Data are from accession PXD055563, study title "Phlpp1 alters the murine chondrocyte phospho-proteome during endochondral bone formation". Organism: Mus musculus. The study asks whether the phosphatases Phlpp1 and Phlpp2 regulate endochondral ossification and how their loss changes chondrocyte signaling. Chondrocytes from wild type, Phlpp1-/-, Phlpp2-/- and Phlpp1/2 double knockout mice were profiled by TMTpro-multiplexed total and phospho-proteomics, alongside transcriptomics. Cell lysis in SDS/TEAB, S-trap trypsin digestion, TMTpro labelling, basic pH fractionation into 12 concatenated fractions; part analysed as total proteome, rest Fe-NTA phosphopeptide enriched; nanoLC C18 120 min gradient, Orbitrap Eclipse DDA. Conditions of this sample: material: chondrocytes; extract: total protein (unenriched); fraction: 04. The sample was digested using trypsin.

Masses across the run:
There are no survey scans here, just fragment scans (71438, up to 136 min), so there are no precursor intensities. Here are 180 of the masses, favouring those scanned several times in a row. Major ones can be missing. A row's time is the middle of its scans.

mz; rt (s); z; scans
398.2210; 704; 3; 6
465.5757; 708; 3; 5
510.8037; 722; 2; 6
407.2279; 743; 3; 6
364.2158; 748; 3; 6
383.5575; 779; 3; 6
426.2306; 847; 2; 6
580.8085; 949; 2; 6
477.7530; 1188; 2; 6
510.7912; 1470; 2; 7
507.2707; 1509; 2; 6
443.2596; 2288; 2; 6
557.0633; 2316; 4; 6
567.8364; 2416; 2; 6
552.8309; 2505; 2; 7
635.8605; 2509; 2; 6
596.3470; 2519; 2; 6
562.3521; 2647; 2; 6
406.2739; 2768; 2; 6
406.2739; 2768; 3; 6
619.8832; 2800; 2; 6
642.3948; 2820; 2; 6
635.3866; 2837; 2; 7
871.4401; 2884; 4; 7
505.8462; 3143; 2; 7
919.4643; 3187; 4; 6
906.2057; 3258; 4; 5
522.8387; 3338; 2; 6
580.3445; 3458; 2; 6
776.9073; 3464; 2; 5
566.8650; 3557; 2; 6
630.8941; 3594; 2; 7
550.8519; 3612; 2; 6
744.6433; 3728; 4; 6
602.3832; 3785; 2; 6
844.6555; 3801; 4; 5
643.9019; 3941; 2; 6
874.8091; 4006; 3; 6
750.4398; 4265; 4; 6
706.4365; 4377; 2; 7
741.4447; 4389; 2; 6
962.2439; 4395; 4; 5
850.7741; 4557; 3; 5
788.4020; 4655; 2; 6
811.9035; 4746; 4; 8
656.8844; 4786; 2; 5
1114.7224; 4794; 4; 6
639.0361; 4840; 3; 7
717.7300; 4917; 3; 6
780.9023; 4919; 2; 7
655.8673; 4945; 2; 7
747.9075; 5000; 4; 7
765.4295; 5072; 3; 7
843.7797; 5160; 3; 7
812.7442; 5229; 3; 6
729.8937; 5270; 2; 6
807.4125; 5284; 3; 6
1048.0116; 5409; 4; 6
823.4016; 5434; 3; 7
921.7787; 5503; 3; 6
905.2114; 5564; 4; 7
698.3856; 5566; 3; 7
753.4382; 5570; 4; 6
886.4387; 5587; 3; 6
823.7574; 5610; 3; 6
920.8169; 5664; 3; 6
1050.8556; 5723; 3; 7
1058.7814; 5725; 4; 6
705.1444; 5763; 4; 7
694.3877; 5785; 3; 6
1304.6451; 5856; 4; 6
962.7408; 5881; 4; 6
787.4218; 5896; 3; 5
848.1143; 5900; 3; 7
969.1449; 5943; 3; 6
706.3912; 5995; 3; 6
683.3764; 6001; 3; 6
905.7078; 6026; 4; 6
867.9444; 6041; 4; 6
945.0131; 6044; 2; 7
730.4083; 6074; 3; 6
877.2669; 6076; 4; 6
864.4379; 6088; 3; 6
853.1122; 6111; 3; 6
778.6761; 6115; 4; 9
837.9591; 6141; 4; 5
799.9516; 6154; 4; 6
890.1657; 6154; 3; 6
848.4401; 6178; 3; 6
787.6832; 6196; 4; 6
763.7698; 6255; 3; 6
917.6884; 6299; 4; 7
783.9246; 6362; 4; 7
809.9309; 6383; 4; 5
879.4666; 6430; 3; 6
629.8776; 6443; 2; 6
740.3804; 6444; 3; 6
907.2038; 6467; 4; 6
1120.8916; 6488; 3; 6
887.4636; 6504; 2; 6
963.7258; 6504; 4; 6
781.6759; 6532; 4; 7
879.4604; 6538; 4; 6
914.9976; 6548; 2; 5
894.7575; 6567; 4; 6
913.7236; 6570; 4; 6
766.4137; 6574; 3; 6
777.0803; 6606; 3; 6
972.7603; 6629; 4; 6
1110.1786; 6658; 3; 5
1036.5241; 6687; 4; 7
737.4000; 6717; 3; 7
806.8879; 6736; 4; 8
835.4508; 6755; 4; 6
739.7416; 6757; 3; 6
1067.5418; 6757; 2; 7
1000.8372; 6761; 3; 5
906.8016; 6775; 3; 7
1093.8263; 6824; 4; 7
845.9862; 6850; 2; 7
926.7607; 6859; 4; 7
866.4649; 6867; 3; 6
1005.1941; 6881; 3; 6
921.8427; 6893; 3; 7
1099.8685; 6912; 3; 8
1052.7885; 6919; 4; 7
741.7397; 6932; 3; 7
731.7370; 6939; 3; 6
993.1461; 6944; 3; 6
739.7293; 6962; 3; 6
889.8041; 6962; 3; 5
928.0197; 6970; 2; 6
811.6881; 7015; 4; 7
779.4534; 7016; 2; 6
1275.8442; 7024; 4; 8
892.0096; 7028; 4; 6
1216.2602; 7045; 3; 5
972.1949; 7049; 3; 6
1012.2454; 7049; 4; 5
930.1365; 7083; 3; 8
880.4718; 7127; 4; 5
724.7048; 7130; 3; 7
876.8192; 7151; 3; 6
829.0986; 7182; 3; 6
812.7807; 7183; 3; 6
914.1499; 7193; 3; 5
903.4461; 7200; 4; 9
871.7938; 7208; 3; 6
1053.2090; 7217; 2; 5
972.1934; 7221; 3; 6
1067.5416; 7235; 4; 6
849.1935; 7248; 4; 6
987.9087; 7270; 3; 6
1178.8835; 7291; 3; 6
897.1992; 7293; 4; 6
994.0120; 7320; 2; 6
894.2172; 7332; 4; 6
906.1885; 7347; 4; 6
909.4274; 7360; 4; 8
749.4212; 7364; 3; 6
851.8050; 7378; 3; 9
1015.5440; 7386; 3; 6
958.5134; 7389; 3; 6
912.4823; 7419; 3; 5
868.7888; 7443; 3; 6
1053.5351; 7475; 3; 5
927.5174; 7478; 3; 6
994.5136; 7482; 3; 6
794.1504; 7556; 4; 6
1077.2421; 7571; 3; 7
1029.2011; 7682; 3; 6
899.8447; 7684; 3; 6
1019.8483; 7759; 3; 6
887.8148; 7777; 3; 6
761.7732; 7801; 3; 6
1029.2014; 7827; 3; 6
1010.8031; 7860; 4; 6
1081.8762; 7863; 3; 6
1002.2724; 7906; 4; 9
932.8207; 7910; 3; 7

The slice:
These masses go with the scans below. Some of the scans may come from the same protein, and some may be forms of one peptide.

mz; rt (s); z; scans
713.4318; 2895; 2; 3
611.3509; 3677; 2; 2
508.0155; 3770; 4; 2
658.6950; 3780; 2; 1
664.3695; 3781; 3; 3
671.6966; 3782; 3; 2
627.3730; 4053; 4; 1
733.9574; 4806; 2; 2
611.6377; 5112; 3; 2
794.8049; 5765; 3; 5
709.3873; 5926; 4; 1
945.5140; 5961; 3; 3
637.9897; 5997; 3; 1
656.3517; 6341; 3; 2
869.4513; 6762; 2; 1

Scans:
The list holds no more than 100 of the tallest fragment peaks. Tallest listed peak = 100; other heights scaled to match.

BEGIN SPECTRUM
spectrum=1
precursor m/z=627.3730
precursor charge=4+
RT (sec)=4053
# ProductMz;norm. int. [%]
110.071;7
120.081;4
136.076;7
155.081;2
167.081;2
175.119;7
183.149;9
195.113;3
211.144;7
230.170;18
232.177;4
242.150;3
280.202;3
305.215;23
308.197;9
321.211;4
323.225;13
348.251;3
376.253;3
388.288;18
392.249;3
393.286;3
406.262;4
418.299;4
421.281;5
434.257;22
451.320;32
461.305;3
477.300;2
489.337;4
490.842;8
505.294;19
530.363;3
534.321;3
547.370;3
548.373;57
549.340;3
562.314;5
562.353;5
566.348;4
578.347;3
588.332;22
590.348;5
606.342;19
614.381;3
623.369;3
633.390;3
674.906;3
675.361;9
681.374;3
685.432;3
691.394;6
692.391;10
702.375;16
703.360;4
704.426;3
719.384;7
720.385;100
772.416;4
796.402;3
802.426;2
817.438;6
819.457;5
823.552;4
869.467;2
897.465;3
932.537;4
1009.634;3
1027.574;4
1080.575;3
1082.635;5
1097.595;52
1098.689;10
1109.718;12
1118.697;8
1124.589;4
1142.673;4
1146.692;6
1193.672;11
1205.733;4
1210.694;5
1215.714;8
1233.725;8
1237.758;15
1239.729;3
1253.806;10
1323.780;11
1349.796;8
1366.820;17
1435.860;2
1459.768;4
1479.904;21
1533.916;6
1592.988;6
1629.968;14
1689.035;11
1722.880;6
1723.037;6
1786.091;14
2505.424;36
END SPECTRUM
Matches:
* [TMTpro]-EATNPPIIQEEK[TMTpro]PK[TMTpro]	confident, 99%
Source protein: Protein disulfide-isomerase A3 (Pdia3, P27773)
Marked peaks:
- int PI-CO, 183.149
- int PP, 195.113
- int PI, 211.144
- int IQ, 242.150
- tag ion, 305.215
- int PPI, 308.197
- a(1), 406.262
- int PPII, 421.281
- b(1), 434.257
- y(1), 451.320
- a(2), 477.300
- y(3) 2+, 490.842
- b(2), 505.294
- y(2)-H2O, 530.363
- y(2), 548.373
- int PPIIQ, 549.340
- int EK[TMTpro], 562.353
- a(3), 578.347
- b(3)-H2O, 588.332
- b(3), 606.342
- y(6)-H2O 2+, 674.906
- int EEK[TMTpro], 691.394
- a(4), 692.391
- b(4)-H2O, 702.375
- b(4)-NH3, 703.360
- b(4), 720.385
- b(5), 817.438
- int QEEK[TMTpro], 819.457
- b(6)-NH3, 897.465
- b(7), 1027.574
- y(4), 1109.718
- y(6)-NH3, 1349.796
- y(6), 1366.820
- y(7), 1479.904
- y(8), 1592.988

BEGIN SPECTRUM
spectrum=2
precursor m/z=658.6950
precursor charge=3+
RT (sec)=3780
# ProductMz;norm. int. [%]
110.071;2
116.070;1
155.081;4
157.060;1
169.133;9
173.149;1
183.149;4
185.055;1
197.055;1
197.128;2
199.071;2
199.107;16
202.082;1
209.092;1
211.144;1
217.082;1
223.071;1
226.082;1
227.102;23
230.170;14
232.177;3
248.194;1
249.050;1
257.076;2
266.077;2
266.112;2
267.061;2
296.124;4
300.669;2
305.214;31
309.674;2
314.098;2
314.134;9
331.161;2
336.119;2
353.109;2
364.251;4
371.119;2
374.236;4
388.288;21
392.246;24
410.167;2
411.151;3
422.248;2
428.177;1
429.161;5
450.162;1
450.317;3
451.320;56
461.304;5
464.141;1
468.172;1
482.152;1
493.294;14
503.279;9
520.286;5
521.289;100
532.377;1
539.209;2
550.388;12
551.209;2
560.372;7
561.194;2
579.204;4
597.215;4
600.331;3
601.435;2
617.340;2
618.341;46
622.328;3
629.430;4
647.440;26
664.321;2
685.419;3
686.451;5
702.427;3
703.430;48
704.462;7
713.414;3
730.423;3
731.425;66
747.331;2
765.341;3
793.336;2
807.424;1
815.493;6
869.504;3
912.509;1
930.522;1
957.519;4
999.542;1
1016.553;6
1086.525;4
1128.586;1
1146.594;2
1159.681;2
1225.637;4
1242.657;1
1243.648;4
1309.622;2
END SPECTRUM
Matches:
* [TMTpro]-SEPIPESN[Ammonia-loss]EGPVK[TMTpro]	leaning, 75%
Source protein: Protein disulfide-isomerase A3 (Pdia3, P27773), if the peptide is right
Marked peaks:
- int GP, 155.081
- int SN[Ammonia-loss]-CO, 157.060
- int PV-CO, 169.133
- int PI-CO, 183.149
- int SN[Ammonia-loss], 185.055
- int PV, 197.128
- int ES-H2O, 199.071
- int EP-CO, 199.107
- int EP-H2O, 209.092
- int PI, 211.144
- int ES, 217.082
- int EP, 227.102
- int PES-H2O, 296.124
- tag ion, 305.214
- int ESN[Ammonia-loss], 314.098
- int PES, 314.134
- a(1), 364.251
- int SN[Ammonia-loss]EG, 371.119
- b(1), 392.246
- int PESN[Ammonia-loss], 411.151
- y(1), 451.320
- a(2), 493.294
- b(2)-H2O, 503.279
- b(2), 521.289
- y(2)-H2O, 532.377
- y(2), 550.388
- int PESN[Ammonia-loss]EG, 597.215
- b(3)-H2O, 600.331
- b(3), 618.341
- y(9) 2+, 622.328
- y(3)-H2O, 629.430
- y(3), 647.440
- y(4)-H2O, 686.451
- a(4), 703.430
- y(4), 704.462
- b(4)-H2O, 713.414
- b(4), 731.425
- y(5)-H2O, 815.493
- y(6)-H2O, 912.509
- y(6), 930.522
- b(6), 957.519
- y(7)-H2O, 999.542
- y(8)-H2O, 1128.586
- y(8), 1146.594
- y(9)-H2O, 1225.637
- y(9), 1243.648
- b(10)-H2O, 1309.622

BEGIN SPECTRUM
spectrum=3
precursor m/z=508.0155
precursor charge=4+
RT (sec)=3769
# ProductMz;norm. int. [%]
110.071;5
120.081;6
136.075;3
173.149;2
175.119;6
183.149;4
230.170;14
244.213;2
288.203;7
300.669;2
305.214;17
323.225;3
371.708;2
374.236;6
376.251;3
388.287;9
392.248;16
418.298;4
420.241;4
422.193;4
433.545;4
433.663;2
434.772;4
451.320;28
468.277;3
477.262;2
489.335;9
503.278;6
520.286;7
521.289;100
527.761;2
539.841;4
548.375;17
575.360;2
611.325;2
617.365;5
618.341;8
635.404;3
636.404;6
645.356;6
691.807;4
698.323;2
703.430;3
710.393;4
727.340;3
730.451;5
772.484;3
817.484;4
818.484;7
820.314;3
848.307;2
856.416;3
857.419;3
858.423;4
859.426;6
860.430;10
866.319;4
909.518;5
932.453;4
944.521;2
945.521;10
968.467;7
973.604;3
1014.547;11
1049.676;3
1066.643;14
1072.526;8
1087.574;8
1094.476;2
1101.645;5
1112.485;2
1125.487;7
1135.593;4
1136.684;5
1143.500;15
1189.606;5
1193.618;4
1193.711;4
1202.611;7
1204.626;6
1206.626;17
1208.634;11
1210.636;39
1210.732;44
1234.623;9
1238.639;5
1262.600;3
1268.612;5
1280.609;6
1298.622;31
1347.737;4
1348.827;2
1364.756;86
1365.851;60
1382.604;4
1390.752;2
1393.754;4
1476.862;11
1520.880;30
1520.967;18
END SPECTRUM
Matches: no confident match

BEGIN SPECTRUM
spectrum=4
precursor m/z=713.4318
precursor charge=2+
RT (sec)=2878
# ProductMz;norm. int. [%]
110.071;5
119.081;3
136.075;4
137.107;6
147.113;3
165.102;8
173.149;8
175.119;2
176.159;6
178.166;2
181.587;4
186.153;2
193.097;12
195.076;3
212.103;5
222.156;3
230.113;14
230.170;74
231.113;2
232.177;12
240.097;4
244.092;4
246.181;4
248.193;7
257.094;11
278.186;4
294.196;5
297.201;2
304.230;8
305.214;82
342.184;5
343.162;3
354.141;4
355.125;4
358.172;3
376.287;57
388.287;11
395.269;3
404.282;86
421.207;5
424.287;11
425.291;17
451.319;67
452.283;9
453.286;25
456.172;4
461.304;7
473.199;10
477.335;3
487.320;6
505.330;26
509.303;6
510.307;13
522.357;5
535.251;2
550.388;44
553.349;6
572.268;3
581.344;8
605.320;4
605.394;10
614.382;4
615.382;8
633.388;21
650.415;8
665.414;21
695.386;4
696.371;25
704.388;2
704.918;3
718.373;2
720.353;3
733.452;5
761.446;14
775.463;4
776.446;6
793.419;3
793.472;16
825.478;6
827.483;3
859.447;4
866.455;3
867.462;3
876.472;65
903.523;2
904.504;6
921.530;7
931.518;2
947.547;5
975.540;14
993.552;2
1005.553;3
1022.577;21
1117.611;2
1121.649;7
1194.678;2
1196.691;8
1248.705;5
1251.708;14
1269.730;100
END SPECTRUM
Matches:
* [TMTpro]-VTQQDVK[TMTpro]	confident, 99%
Source protein: Radixin (Rdx, P26043)
Marked peaks:
- int TQ-H2O, 212.103
- int TQ, 230.113
- int QD, 244.092
- tag ion, 305.214
- int QDV, 343.162
- int TQQ, 358.172
- a(1), 376.287
- b(1), 404.282
- y(1), 451.319
- int TQQD, 473.199
- a(2), 477.335
- b(2)-H2O, 487.320
- b(2), 505.330
- y(2), 550.388
- a(3), 605.394
- b(3)-H2O, 615.382
- b(3), 633.388
- y(3), 665.414
- prec-NH3 2+, 704.918
- a(4), 733.452
- b(4), 761.446
- y(4)-H2O, 775.463
- y(4)-NH3, 776.446
- y(4), 793.472
- b(5)-NH3, 859.447
- b(5), 876.472
- y(5)-H2O, 903.523
- y(5)-NH3, 904.504
- y(5), 921.530
- a(6), 947.547
- b(6), 975.540
- y(6)-NH3, 1005.553
- y(6), 1022.577

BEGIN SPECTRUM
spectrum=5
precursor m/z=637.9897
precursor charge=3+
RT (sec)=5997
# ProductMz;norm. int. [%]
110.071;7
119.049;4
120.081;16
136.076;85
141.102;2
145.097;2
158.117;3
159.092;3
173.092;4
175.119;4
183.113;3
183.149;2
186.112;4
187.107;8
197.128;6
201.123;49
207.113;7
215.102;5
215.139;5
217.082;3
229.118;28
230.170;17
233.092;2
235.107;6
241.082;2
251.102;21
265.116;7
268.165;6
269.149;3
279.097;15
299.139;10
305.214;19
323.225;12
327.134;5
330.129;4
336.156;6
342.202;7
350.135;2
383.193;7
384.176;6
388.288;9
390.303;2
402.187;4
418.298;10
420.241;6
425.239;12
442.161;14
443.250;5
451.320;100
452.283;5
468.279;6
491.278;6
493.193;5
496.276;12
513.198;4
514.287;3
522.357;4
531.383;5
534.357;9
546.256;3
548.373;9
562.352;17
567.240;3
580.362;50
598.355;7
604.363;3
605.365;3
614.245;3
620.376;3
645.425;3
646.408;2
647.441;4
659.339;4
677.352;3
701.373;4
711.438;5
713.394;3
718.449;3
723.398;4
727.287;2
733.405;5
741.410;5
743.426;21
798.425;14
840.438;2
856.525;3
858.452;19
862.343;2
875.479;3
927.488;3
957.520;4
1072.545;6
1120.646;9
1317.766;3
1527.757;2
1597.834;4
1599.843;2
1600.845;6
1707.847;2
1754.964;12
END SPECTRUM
Matches:
* DLLTAYYDVDYEK[TMTpro]	confident, 99%
Source protein: Protein disulfide-isomerase A3 (Pdia3, P27773)
Marked peaks:
- imm(Y), 136.076
- int TA-CO, 145.097
- int TA, 173.092
- int DV-CO, 187.107
- int LT-H2O, 197.128
- a(2), 201.123
- int AY-CO, 207.113
- int DV, 215.102
- int LT, 215.139
- b(2), 229.118
- int AY, 235.107
- int YD-CO, 251.102
- int YD, 279.097
- int YY-CO, 299.139
- tag ion, 305.214
- int YY, 327.134
- int DVD, 330.129
- int TAY, 336.156
- b(3), 342.202
- b(4)-H2O, 425.239
- int YYD, 442.161
- b(4), 443.250
- y(1), 451.320
- int YDVD, 493.193
- b(5)-H2O, 496.276
- int AYYD, 513.198
- b(5), 514.287
- y(2)-H2O, 562.352
- y(2), 580.362
- b(6)-H2O, 659.339
- b(6), 677.352
- y(3), 743.426
- y(4)-H2O, 840.438
- y(4), 858.452
- y(5), 957.520
- y(6), 1072.545

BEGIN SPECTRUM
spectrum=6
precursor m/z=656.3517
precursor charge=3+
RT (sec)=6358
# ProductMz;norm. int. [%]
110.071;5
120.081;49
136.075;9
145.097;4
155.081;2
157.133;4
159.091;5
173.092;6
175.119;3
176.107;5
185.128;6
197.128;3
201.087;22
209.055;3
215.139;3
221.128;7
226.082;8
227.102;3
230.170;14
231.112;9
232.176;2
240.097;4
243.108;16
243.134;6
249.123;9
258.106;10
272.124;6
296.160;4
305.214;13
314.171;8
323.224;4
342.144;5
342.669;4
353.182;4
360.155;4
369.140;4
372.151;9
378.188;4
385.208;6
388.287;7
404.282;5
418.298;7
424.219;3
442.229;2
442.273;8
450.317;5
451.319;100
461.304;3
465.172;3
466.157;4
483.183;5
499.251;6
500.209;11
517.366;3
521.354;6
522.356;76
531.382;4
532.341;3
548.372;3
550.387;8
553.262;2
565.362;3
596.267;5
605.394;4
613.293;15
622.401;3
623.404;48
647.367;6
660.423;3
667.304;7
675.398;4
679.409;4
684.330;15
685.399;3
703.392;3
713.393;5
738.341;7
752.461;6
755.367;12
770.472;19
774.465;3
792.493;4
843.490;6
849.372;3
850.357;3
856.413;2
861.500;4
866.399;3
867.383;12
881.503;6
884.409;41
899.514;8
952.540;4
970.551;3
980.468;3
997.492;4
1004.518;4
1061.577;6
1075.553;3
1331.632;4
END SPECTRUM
Matches:
* NQEQLAAELAEFTAK[TMTpro]	confident, 99%
Source protein: Radixin (Rdx, P26043)
Marked peaks:
- imm(F), 120.081
- int TA-CO, 145.097
- int TA-H2O, 155.081
- int LA-CO, 157.133
- int TA, 173.092
- int LA, 185.128
- int AE, 201.087
- int EL-CO, 215.139
- int FT-CO, 221.128
- b(2)-NH3, 226.082
- int FT-H2O, 231.112
- int QE-H2O, 240.097
- b(2), 243.108
- int EL, 243.134
- int FT, 249.123
- int QE, 258.106
- int AAE, 272.124
- int AEL-H2O, 296.160
- tag ion, 305.214
- int AEL, 314.171
- b(3), 372.151
- int LAAE, 385.208
- int EQLA, 442.229
- y(1), 451.319
- b(4)-NH3, 483.183
- int QEQL, 499.251
- b(4), 500.209
- y(2), 522.356
- b(5)-NH3, 596.267
- y(3)-H2O, 605.394
- b(5), 613.293
- y(3), 623.404
- b(6)-NH3, 667.304
- b(6), 684.330
- b(7)-NH3, 738.341
- y(4)-H2O, 752.461
- b(7), 755.367
- y(4), 770.472
- a(8), 856.413
- b(8)-H2O, 866.399
- b(8)-NH3, 867.383
- y(5)-H2O, 881.503
- b(8), 884.409
- y(5), 899.514
- y(6)-H2O, 952.540
- y(6), 970.551
- b(9)-NH3, 980.468
- b(9), 997.492

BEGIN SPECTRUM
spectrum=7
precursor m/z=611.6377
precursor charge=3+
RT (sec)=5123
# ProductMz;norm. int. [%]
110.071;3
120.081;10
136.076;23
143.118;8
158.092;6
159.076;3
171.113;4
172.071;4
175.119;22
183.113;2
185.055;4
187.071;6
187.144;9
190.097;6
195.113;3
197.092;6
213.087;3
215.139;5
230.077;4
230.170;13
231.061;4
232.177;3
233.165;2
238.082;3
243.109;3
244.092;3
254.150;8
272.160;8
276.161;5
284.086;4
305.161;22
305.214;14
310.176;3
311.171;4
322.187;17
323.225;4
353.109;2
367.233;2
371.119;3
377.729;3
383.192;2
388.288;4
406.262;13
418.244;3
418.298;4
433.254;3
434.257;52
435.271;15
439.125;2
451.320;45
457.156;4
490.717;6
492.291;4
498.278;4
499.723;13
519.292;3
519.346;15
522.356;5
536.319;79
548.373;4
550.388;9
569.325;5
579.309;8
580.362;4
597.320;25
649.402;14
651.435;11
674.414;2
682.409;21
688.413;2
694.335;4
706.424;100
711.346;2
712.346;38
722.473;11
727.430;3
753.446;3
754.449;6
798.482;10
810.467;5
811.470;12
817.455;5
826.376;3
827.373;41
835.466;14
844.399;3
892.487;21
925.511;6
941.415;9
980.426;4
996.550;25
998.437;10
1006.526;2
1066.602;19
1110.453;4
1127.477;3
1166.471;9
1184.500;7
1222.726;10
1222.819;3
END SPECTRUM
Matches:
* [TMTpro]-EYDDNGEGITIFR	confident, 99%
Source protein: Protein disulfide-isomerase A3 (Pdia3, P27773)
Marked peaks:
- imm(F), 120.081
- imm(Y), 136.076
- int GI-CO, 143.118
- y(1)-NH3, 158.092
- int GE-CO, 159.076
- int GI, 171.113
- int NG, 172.071
- y(1), 175.119
- int GE, 187.071
- int IT-CO, 187.144
- int IT, 215.139
- int DN, 230.077
- int DD, 231.061
- int GEG, 244.092
- int GIT-H2O, 254.150
- int GIT, 272.160
- y(2)-NH3, 305.161
- tag ion, 305.214
- y(2), 322.187
- a(1), 406.262
- b(1), 434.257
- y(3), 435.271
- y(4)-NH3, 519.292
- y(4), 536.319
- a(2), 569.325
- b(2)-H2O, 579.309
- b(2), 597.320
- y(5), 649.402
- y(6)-H2O, 688.413
- b(3)-H2O, 694.335
- y(6), 706.424
- b(3), 712.346
- y(7)-H2O, 817.455
- b(4), 827.373
- y(7), 835.466
- y(8), 892.487
- b(5), 941.415
- b(6)-H2O, 980.426
- b(6), 998.437
- y(9), 1006.526
- b(7)-NH3, 1110.453
- b(7), 1127.477
- b(8), 1184.500

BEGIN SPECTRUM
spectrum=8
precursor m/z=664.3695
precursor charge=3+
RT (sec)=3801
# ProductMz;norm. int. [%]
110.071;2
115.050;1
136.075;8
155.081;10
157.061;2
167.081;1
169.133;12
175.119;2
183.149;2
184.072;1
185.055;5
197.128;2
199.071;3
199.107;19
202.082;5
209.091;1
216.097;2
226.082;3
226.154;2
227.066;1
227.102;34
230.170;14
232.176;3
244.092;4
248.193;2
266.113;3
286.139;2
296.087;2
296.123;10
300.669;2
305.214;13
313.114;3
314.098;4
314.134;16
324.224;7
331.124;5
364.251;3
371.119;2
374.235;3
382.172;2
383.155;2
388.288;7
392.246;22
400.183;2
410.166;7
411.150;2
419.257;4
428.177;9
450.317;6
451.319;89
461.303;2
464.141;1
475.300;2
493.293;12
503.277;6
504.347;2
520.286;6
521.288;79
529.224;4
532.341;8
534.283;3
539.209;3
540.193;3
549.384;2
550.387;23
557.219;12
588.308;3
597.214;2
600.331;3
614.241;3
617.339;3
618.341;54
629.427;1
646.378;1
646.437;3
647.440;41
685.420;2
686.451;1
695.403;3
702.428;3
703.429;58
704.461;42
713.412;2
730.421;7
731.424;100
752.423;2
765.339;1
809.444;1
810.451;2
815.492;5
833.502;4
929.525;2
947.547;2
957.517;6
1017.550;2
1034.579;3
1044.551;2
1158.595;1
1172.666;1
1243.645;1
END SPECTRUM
Matches:
* [TMTpro]-SEPIPESNEGPVK[TMTpro]	confident, 99%
Source protein: Protein disulfide-isomerase A3 (Pdia3, P27773)
Marked peaks:
- int GP, 155.081
- int PV-CO, 169.133
- int SN-H2O, 184.072
- int PV, 197.128
- int EP-CO, 199.107
- int SN, 202.082
- int EP-H2O, 209.091
- int NE-CO, 216.097
- int NE-H2O, 226.082
- int EP, 227.102
- int NE, 244.092
- int PES-H2O, 296.123
- tag ion, 305.214
- int ESN-H2O, 313.114
- int PES, 314.134
- y(3) 2+, 324.224
- int ESN, 331.124
- a(1), 364.251
- b(1), 392.246
- int PESN, 428.177
- y(1), 451.319
- a(2), 493.293
- b(2)-H2O, 503.277
- b(2), 521.288
- y(2), 550.387
- int PESNE, 557.219
- b(3)-H2O, 600.331
- int PESNEG, 614.241
- b(3), 618.341
- y(3)-H2O, 629.427
- y(3), 647.440
- y(4)-H2O, 686.451
- a(4), 703.429
- y(4), 704.461
- b(4)-H2O, 713.412
- b(4), 731.424
- y(5)-H2O, 815.492
- y(5), 833.502
- a(6), 929.525
- y(6), 947.547
- b(6), 957.517
- y(7)-NH3, 1017.550
- y(7), 1034.579
- b(7), 1044.551
- b(8), 1158.595
- y(9)-NH3, 1243.645

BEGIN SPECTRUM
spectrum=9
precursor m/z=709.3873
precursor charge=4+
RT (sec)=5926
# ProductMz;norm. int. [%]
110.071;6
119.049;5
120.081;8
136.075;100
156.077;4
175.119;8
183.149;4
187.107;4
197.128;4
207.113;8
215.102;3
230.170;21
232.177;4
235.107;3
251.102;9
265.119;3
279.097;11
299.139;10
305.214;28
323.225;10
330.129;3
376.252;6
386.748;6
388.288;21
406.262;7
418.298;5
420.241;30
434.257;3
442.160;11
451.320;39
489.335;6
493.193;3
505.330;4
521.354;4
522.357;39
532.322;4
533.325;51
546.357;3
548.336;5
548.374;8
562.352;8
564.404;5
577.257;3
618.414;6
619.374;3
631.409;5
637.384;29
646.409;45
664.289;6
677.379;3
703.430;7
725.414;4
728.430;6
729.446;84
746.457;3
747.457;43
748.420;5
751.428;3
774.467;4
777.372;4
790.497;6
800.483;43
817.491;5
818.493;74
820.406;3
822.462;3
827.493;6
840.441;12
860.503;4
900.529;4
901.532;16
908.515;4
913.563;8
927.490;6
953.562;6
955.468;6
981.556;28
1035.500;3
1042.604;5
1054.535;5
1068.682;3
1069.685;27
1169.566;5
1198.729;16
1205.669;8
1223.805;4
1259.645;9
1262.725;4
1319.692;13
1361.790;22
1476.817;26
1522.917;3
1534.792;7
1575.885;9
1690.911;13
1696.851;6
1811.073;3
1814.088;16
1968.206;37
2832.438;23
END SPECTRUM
Matches:
* [TMTpro]-DLLTAYYDVDYEK[TMTpro]N[Deamidated]AK[TMTpro]	confident, 99%
Source protein: Protein disulfide-isomerase A3 (Pdia3, P27773)
Marked peaks:
- imm(Y), 136.075
- int DV-CO, 187.107
- int AY-CO, 207.113
- int DV, 215.102
- int AY, 235.107
- int YD-CO, 251.102
- int YD, 279.097
- tag ion, 305.214
- int DVD, 330.129
- b(1), 420.241
- int YYD, 442.160
- y(1), 451.320
- int YDVD, 493.193
- a(2), 505.330
- y(2), 522.357
- b(2), 533.325
- int K[TMTpro]N[Deamidated], 548.336
- int EK[TMTpro], 562.352
- a(3), 618.414
- y(3)-H2O, 619.374
- y(3), 637.384
- b(3), 646.409
- int EK[TMTpro]N[Deamidated], 677.379
- int YEK[TMTpro], 725.414
- b(4)-H2O, 729.446
- b(4), 747.457
- int EK[TMTpro]N[Deamidated]A, 748.420
- a(5), 790.497
- b(5)-H2O, 800.483
- b(5), 818.493
- int DYEK[TMTpro], 840.441
- y(10) 2+, 927.490
- a(6), 953.562
- b(6), 981.556
- y(4), 1069.685
- y(5), 1198.729
- b(8), 1259.645
- y(6), 1361.790
- y(7), 1476.817
- y(8), 1575.885
- y(9), 1690.911

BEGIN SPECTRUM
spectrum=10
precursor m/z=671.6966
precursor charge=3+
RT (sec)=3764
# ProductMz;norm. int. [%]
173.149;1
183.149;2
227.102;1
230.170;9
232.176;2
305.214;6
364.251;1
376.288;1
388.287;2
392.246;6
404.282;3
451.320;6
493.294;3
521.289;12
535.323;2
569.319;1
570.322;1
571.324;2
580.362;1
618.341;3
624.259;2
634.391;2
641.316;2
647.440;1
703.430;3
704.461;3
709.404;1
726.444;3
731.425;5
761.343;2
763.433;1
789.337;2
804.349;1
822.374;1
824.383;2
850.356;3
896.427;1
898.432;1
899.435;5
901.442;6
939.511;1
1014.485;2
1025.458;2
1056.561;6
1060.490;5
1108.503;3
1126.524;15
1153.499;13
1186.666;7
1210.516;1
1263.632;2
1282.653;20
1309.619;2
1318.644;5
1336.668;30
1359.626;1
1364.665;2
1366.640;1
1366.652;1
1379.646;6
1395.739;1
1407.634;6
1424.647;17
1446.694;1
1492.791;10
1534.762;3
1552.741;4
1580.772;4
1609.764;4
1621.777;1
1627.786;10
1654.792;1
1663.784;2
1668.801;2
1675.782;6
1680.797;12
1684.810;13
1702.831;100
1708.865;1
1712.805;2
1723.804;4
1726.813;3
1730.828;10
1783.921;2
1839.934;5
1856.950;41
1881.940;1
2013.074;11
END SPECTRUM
Against scan 8, the neutral mass is about 21.98 Da heavier. Shared peaks include scan 8's b(1), b(2), b(3), b(4), y(1), y(3) and y(4). Shifted by that mass: scan 8's y(7) to 1056.561.
Matches:
* [TMTpro]-SEPIPESNEGPVK[TMTpro] and a sodium ion in place of a proton (+21.982 Da), position not fixed by the fragments	fairly confident, 90%
Source protein: Protein disulfide-isomerase A3 (Pdia3, P27773)
Marked peaks:
- tag ion, 305.214
- a(1), 364.251
- b(1), 392.246
- y(1), 451.320
- a(2), 493.294
- b(2), 521.289
- b(3), 618.341
- y(3), 647.440
- a(4), 703.430
- y(4), 704.461
- b(4), 731.425
- b(6)-H2O, 939.511
- y(7), 1056.561
- y(9), 1282.653
- b(9), 1309.619
- b(10), 1366.640
- y(10), 1395.739
- y(11), 1492.791
- prec, 2013.074

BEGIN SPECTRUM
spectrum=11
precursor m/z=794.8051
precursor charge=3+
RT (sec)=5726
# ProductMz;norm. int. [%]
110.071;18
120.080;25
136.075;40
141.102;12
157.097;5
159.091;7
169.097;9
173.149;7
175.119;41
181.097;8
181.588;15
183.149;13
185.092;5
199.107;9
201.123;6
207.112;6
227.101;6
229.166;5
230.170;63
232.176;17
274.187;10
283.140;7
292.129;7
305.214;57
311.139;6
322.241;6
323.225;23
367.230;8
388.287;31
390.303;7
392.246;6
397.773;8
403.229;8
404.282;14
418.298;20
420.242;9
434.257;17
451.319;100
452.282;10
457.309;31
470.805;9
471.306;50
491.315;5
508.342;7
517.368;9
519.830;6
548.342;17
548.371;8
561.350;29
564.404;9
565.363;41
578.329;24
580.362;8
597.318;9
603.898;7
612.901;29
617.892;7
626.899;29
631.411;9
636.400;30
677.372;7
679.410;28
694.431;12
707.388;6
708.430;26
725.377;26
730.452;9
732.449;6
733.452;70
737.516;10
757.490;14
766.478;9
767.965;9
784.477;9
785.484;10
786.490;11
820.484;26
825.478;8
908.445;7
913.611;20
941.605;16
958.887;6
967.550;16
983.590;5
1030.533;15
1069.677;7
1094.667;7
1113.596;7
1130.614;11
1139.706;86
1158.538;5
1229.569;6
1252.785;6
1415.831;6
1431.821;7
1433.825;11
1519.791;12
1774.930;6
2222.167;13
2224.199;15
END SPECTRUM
Matches:
* [TMTpro]-K[TMTpro]GFPTIYFSPANK[TMTpro]	confident, 99%
Source protein: Protein disulfide-isomerase A3 (Pdia3, P27773)
Marked peaks:
- imm(F), 120.080
- imm(Y), 136.075
- int PA-CO, 141.102
- int SP-CO, 157.097
- int PA, 169.097
- int PT-H2O, 181.097
- int SP, 185.092
- int PT, 199.107
- int PAN, 283.140
- tag ion, 305.214
- int YF, 311.139
- y(4) 2+, 367.230
- b(2) 2+, 397.773
- y(1), 451.319
- b(3) 2+, 471.306
- b(4) 2+, 519.830
- b(5)-H2O 2+, 561.350
- y(2), 565.363
- b(6)-H2O 2+, 617.892
- b(6) 2+, 626.899
- y(3), 636.400
- b(7) 2+, 708.430
- y(4), 733.452
- b(1), 737.516
- y(5), 820.484
- b(9) 2+, 825.478
- a(3), 913.611
- b(3), 941.605
- y(6), 967.550
- y(7)-NH3, 1113.596
- y(7), 1130.614
- b(5), 1139.706
- b(6), 1252.785

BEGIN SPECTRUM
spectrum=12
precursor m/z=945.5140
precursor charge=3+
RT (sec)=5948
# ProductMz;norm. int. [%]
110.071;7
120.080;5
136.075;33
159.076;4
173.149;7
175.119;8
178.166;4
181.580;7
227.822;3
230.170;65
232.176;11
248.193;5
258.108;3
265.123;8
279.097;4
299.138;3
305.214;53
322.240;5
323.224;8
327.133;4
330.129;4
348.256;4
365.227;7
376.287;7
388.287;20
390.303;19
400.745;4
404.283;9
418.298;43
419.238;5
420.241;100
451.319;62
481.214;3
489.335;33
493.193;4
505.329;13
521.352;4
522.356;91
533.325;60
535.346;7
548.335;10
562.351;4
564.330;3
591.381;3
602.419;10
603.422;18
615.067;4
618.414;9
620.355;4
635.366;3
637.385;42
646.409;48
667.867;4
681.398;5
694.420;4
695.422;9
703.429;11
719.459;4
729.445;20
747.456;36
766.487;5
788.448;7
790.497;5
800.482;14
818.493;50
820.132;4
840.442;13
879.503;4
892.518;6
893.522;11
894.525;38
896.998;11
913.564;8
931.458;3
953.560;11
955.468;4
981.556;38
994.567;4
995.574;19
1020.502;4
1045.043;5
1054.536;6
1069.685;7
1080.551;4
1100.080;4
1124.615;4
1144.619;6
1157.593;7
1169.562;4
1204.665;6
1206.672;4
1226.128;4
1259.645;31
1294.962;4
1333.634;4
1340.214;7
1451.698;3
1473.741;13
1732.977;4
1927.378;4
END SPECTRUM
Same neutral mass as scan 9, in a different charge state and at about the same time. Shared peaks include that scan's b(4), b(5), b(6), b(8), y(1), y(2), y(3) and y(4).
Matches:
* [TMTpro]-DLLTAYYDVDYEK[TMTpro]N[Deamidated]AK[TMTpro]	confident, 99%
Source protein: Protein disulfide-isomerase A3 (Pdia3, P27773)
Marked peaks:
- imm(Y), 136.075
- int YD, 279.097
- int YY-CO, 299.138
- tag ion, 305.214
- int YY, 327.133
- int DVD, 330.129
- b(1), 420.241
- y(1), 451.319
- int YDVD, 493.193
- a(2), 505.329
- y(2), 522.356
- b(2), 533.325
- y(4) 2+, 535.346
- int K[TMTpro]N[Deamidated], 548.335
- int EK[TMTpro], 562.351
- a(3), 618.414
- y(3)-NH3, 620.355
- y(3), 637.385
- b(3), 646.409
- y(6) 2+, 681.398
- a(4), 719.459
- b(4)-H2O, 729.445
- b(4), 747.456
- y(8) 2+, 788.448
- a(5), 790.497
- b(5)-H2O, 800.482
- b(5), 818.493
- int DYEK[TMTpro], 840.442
- a(6), 953.560
- b(6), 981.556
- y(4), 1069.685
- b(7), 1144.619
- b(8), 1259.645
- b(10), 1473.741

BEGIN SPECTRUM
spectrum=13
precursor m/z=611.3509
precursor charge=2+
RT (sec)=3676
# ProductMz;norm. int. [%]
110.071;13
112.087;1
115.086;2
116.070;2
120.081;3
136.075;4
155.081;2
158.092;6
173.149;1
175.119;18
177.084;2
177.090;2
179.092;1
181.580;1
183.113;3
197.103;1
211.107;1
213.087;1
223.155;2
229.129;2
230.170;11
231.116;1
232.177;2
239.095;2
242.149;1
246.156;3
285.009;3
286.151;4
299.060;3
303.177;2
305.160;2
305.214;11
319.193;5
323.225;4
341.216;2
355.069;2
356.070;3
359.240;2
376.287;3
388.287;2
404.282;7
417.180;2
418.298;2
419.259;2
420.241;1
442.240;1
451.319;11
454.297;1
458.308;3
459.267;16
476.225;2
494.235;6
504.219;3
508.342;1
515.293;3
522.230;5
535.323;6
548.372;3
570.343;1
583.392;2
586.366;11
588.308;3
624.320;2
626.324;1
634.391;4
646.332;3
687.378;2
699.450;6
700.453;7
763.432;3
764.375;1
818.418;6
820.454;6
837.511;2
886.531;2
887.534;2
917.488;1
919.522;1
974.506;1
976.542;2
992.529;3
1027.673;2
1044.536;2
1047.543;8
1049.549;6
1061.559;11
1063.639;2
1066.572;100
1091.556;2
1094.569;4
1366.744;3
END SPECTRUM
Matches:
* [TMTpro]-VMVEGVGAR	confident, 99%
Source protein: E3 ubiquitin-protein ligase MIB1 (Mib1, Q80SY4)
Marked peaks:
- imm(R-NH3), 112.087
- y(1)-NH3, 158.092
- y(1), 175.119
- y(2)-NH3, 229.129
- y(2), 246.156
- y(3)-NH3, 286.151
- y(3), 303.177
- tag ion, 305.214
- a(1), 376.287
- b(1), 404.282
- int MVEG, 417.180
- y(5)-NH3, 442.240
- y(5), 459.267
- b(2), 535.323
- y(6), 588.308
- b(3), 634.391
- y(7), 687.378
- b(4), 763.432
- y(8), 818.418
- b(5), 820.454
- b(6), 919.522
- b(7), 976.542

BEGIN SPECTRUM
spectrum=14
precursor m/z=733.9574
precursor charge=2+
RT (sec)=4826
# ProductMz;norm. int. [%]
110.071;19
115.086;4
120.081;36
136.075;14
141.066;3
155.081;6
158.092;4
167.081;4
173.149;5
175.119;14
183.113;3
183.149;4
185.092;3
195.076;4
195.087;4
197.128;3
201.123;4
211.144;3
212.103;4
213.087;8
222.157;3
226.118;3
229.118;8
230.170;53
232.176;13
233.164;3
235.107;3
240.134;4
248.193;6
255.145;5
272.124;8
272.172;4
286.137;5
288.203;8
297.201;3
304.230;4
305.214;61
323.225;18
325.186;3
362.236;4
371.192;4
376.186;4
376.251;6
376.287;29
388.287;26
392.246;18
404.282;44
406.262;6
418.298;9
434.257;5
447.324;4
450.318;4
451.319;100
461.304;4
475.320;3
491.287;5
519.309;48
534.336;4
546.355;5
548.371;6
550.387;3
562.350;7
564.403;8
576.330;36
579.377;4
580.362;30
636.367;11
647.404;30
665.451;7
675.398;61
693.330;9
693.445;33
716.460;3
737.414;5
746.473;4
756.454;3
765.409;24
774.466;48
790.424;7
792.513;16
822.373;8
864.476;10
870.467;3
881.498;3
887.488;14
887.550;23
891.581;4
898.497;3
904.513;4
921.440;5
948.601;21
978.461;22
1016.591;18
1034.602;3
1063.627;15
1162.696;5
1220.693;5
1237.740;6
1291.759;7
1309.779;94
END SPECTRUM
Matches:
* [TMTpro]-VDGVVLEK[TMTpro]	confident, 99%
Source protein: Prostaglandin F2 receptor negative regulator (Ptgfrn, Q9WV91)
Marked peaks:
- int DGV, 272.124
- tag ion, 305.214
- int DGVV, 371.192
- a(1), 376.287
- b(1), 404.282
- y(1), 451.319
- b(2), 519.309
- y(2)-H2O, 562.350
- b(3), 576.330
- y(2), 580.362
- a(4), 647.404
- b(4), 675.398
- y(3), 693.445
- a(5), 746.473
- b(5)-H2O, 756.454
- b(5), 774.466
- y(4), 792.513
- b(6), 887.550
- y(5), 891.581
- y(6), 948.601
- b(7), 1016.591
- y(7), 1063.627

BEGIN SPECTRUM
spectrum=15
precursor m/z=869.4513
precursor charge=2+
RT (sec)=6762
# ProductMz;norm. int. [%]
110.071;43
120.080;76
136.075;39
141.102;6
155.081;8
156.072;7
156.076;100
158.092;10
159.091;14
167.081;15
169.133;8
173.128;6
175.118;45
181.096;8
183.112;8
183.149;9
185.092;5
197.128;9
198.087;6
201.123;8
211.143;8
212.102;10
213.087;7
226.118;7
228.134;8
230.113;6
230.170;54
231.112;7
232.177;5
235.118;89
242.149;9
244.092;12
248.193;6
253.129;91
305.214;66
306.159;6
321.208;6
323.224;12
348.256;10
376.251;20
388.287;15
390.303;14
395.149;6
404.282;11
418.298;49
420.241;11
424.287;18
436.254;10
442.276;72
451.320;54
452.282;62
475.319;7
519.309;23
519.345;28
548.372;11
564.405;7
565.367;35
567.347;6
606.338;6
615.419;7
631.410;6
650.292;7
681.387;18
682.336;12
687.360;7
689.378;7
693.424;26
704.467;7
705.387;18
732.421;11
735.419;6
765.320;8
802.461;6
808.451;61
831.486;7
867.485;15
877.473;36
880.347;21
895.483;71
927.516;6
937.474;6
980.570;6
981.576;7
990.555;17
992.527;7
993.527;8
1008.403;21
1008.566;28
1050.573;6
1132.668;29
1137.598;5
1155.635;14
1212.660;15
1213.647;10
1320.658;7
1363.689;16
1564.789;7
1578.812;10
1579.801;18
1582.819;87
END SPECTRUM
Matches:
* [TMTpro]-FIQDSIFGLC[Carbamidomethyl]PH	confident, 99%
Source protein: Protein disulfide-isomerase A3 (Pdia3, P27773)
Marked peaks:
- imm(H), 110.071
- imm(F), 120.080
- y(1), 156.076
- y(2)-H2O, 235.118
- y(2), 253.129
- tag ion, 305.214
- y(3)-H2O, 395.149
- a(1), 424.287
- b(1), 452.282
- b(2), 565.367
- b(3), 693.424
- b(4), 808.451
- a(5), 867.485
- b(5)-H2O, 877.473
- b(5), 895.483
- a(6), 980.570
- a(6) M+1, 981.576
- b(6)-H2O, 990.555
- b(6), 1008.566
- b(7), 1155.635
- b(8), 1212.660
- b(11), 1582.819

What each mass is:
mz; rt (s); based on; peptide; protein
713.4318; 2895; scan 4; [TMTpro]-VTQQDVK[TMTpro]; Rdx
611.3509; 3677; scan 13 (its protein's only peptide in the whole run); [TMTpro]-VMVEGVGAR; Mib1 (rests on one peptide)
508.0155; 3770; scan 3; unassigned; -
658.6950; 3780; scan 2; [TMTpro]-SEPIPESN[Ammonia-loss]EGPVK[TMTpro] (uncertain); Pdia3, if the peptide is right
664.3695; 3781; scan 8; [TMTpro]-SEPIPESNEGPVK[TMTpro]; Pdia3
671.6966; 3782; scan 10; [TMTpro]-SEPIPESNEGPVK[TMTpro] with a sodium ion in place of a proton (+21.982 Da) (unlocalised); Pdia3
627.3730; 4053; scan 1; [TMTpro]-EATNPPIIQEEK[TMTpro]PK[TMTpro]; Pdia3
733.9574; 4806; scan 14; [TMTpro]-VDGVVLEK[TMTpro]; Ptgfrn
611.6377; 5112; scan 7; [TMTpro]-EYDDNGEGITIFR; Pdia3
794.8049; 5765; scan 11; [TMTpro]-K[TMTpro]GFPTIYFSPANK[TMTpro]; Pdia3
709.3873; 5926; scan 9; [TMTpro]-DLLTAYYDVDYEK[TMTpro]N[Deamidated]AK[TMTpro]; Pdia3
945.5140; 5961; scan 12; [TMTpro]-DLLTAYYDVDYEK[TMTpro]N[Deamidated]AK[TMTpro]; Pdia3
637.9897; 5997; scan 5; DLLTAYYDVDYEK[TMTpro]; Pdia3
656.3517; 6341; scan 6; NQEQLAAELAEFTAK[TMTpro]; Rdx
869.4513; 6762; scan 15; [TMTpro]-FIQDSIFGLC[Carbamidomethyl]PH; Pdia3

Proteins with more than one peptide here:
- Scans 1, 5, 7, 8, 9, 10, 11, 12 and 15: 7 peptides of Protein disulfide-isomerase A3 (Pdia3, P27773). These scans cover residues 195-207, 235-246, 259-274, 367-379, 448-460 and 483-496 of its 505 residues. Scan 2 may belong here too.
- Scans 4 and 6: 2 peptides of Radixin (Rdx, P26043). These scans cover residues 65-71 and 413-427 of its 583 residues.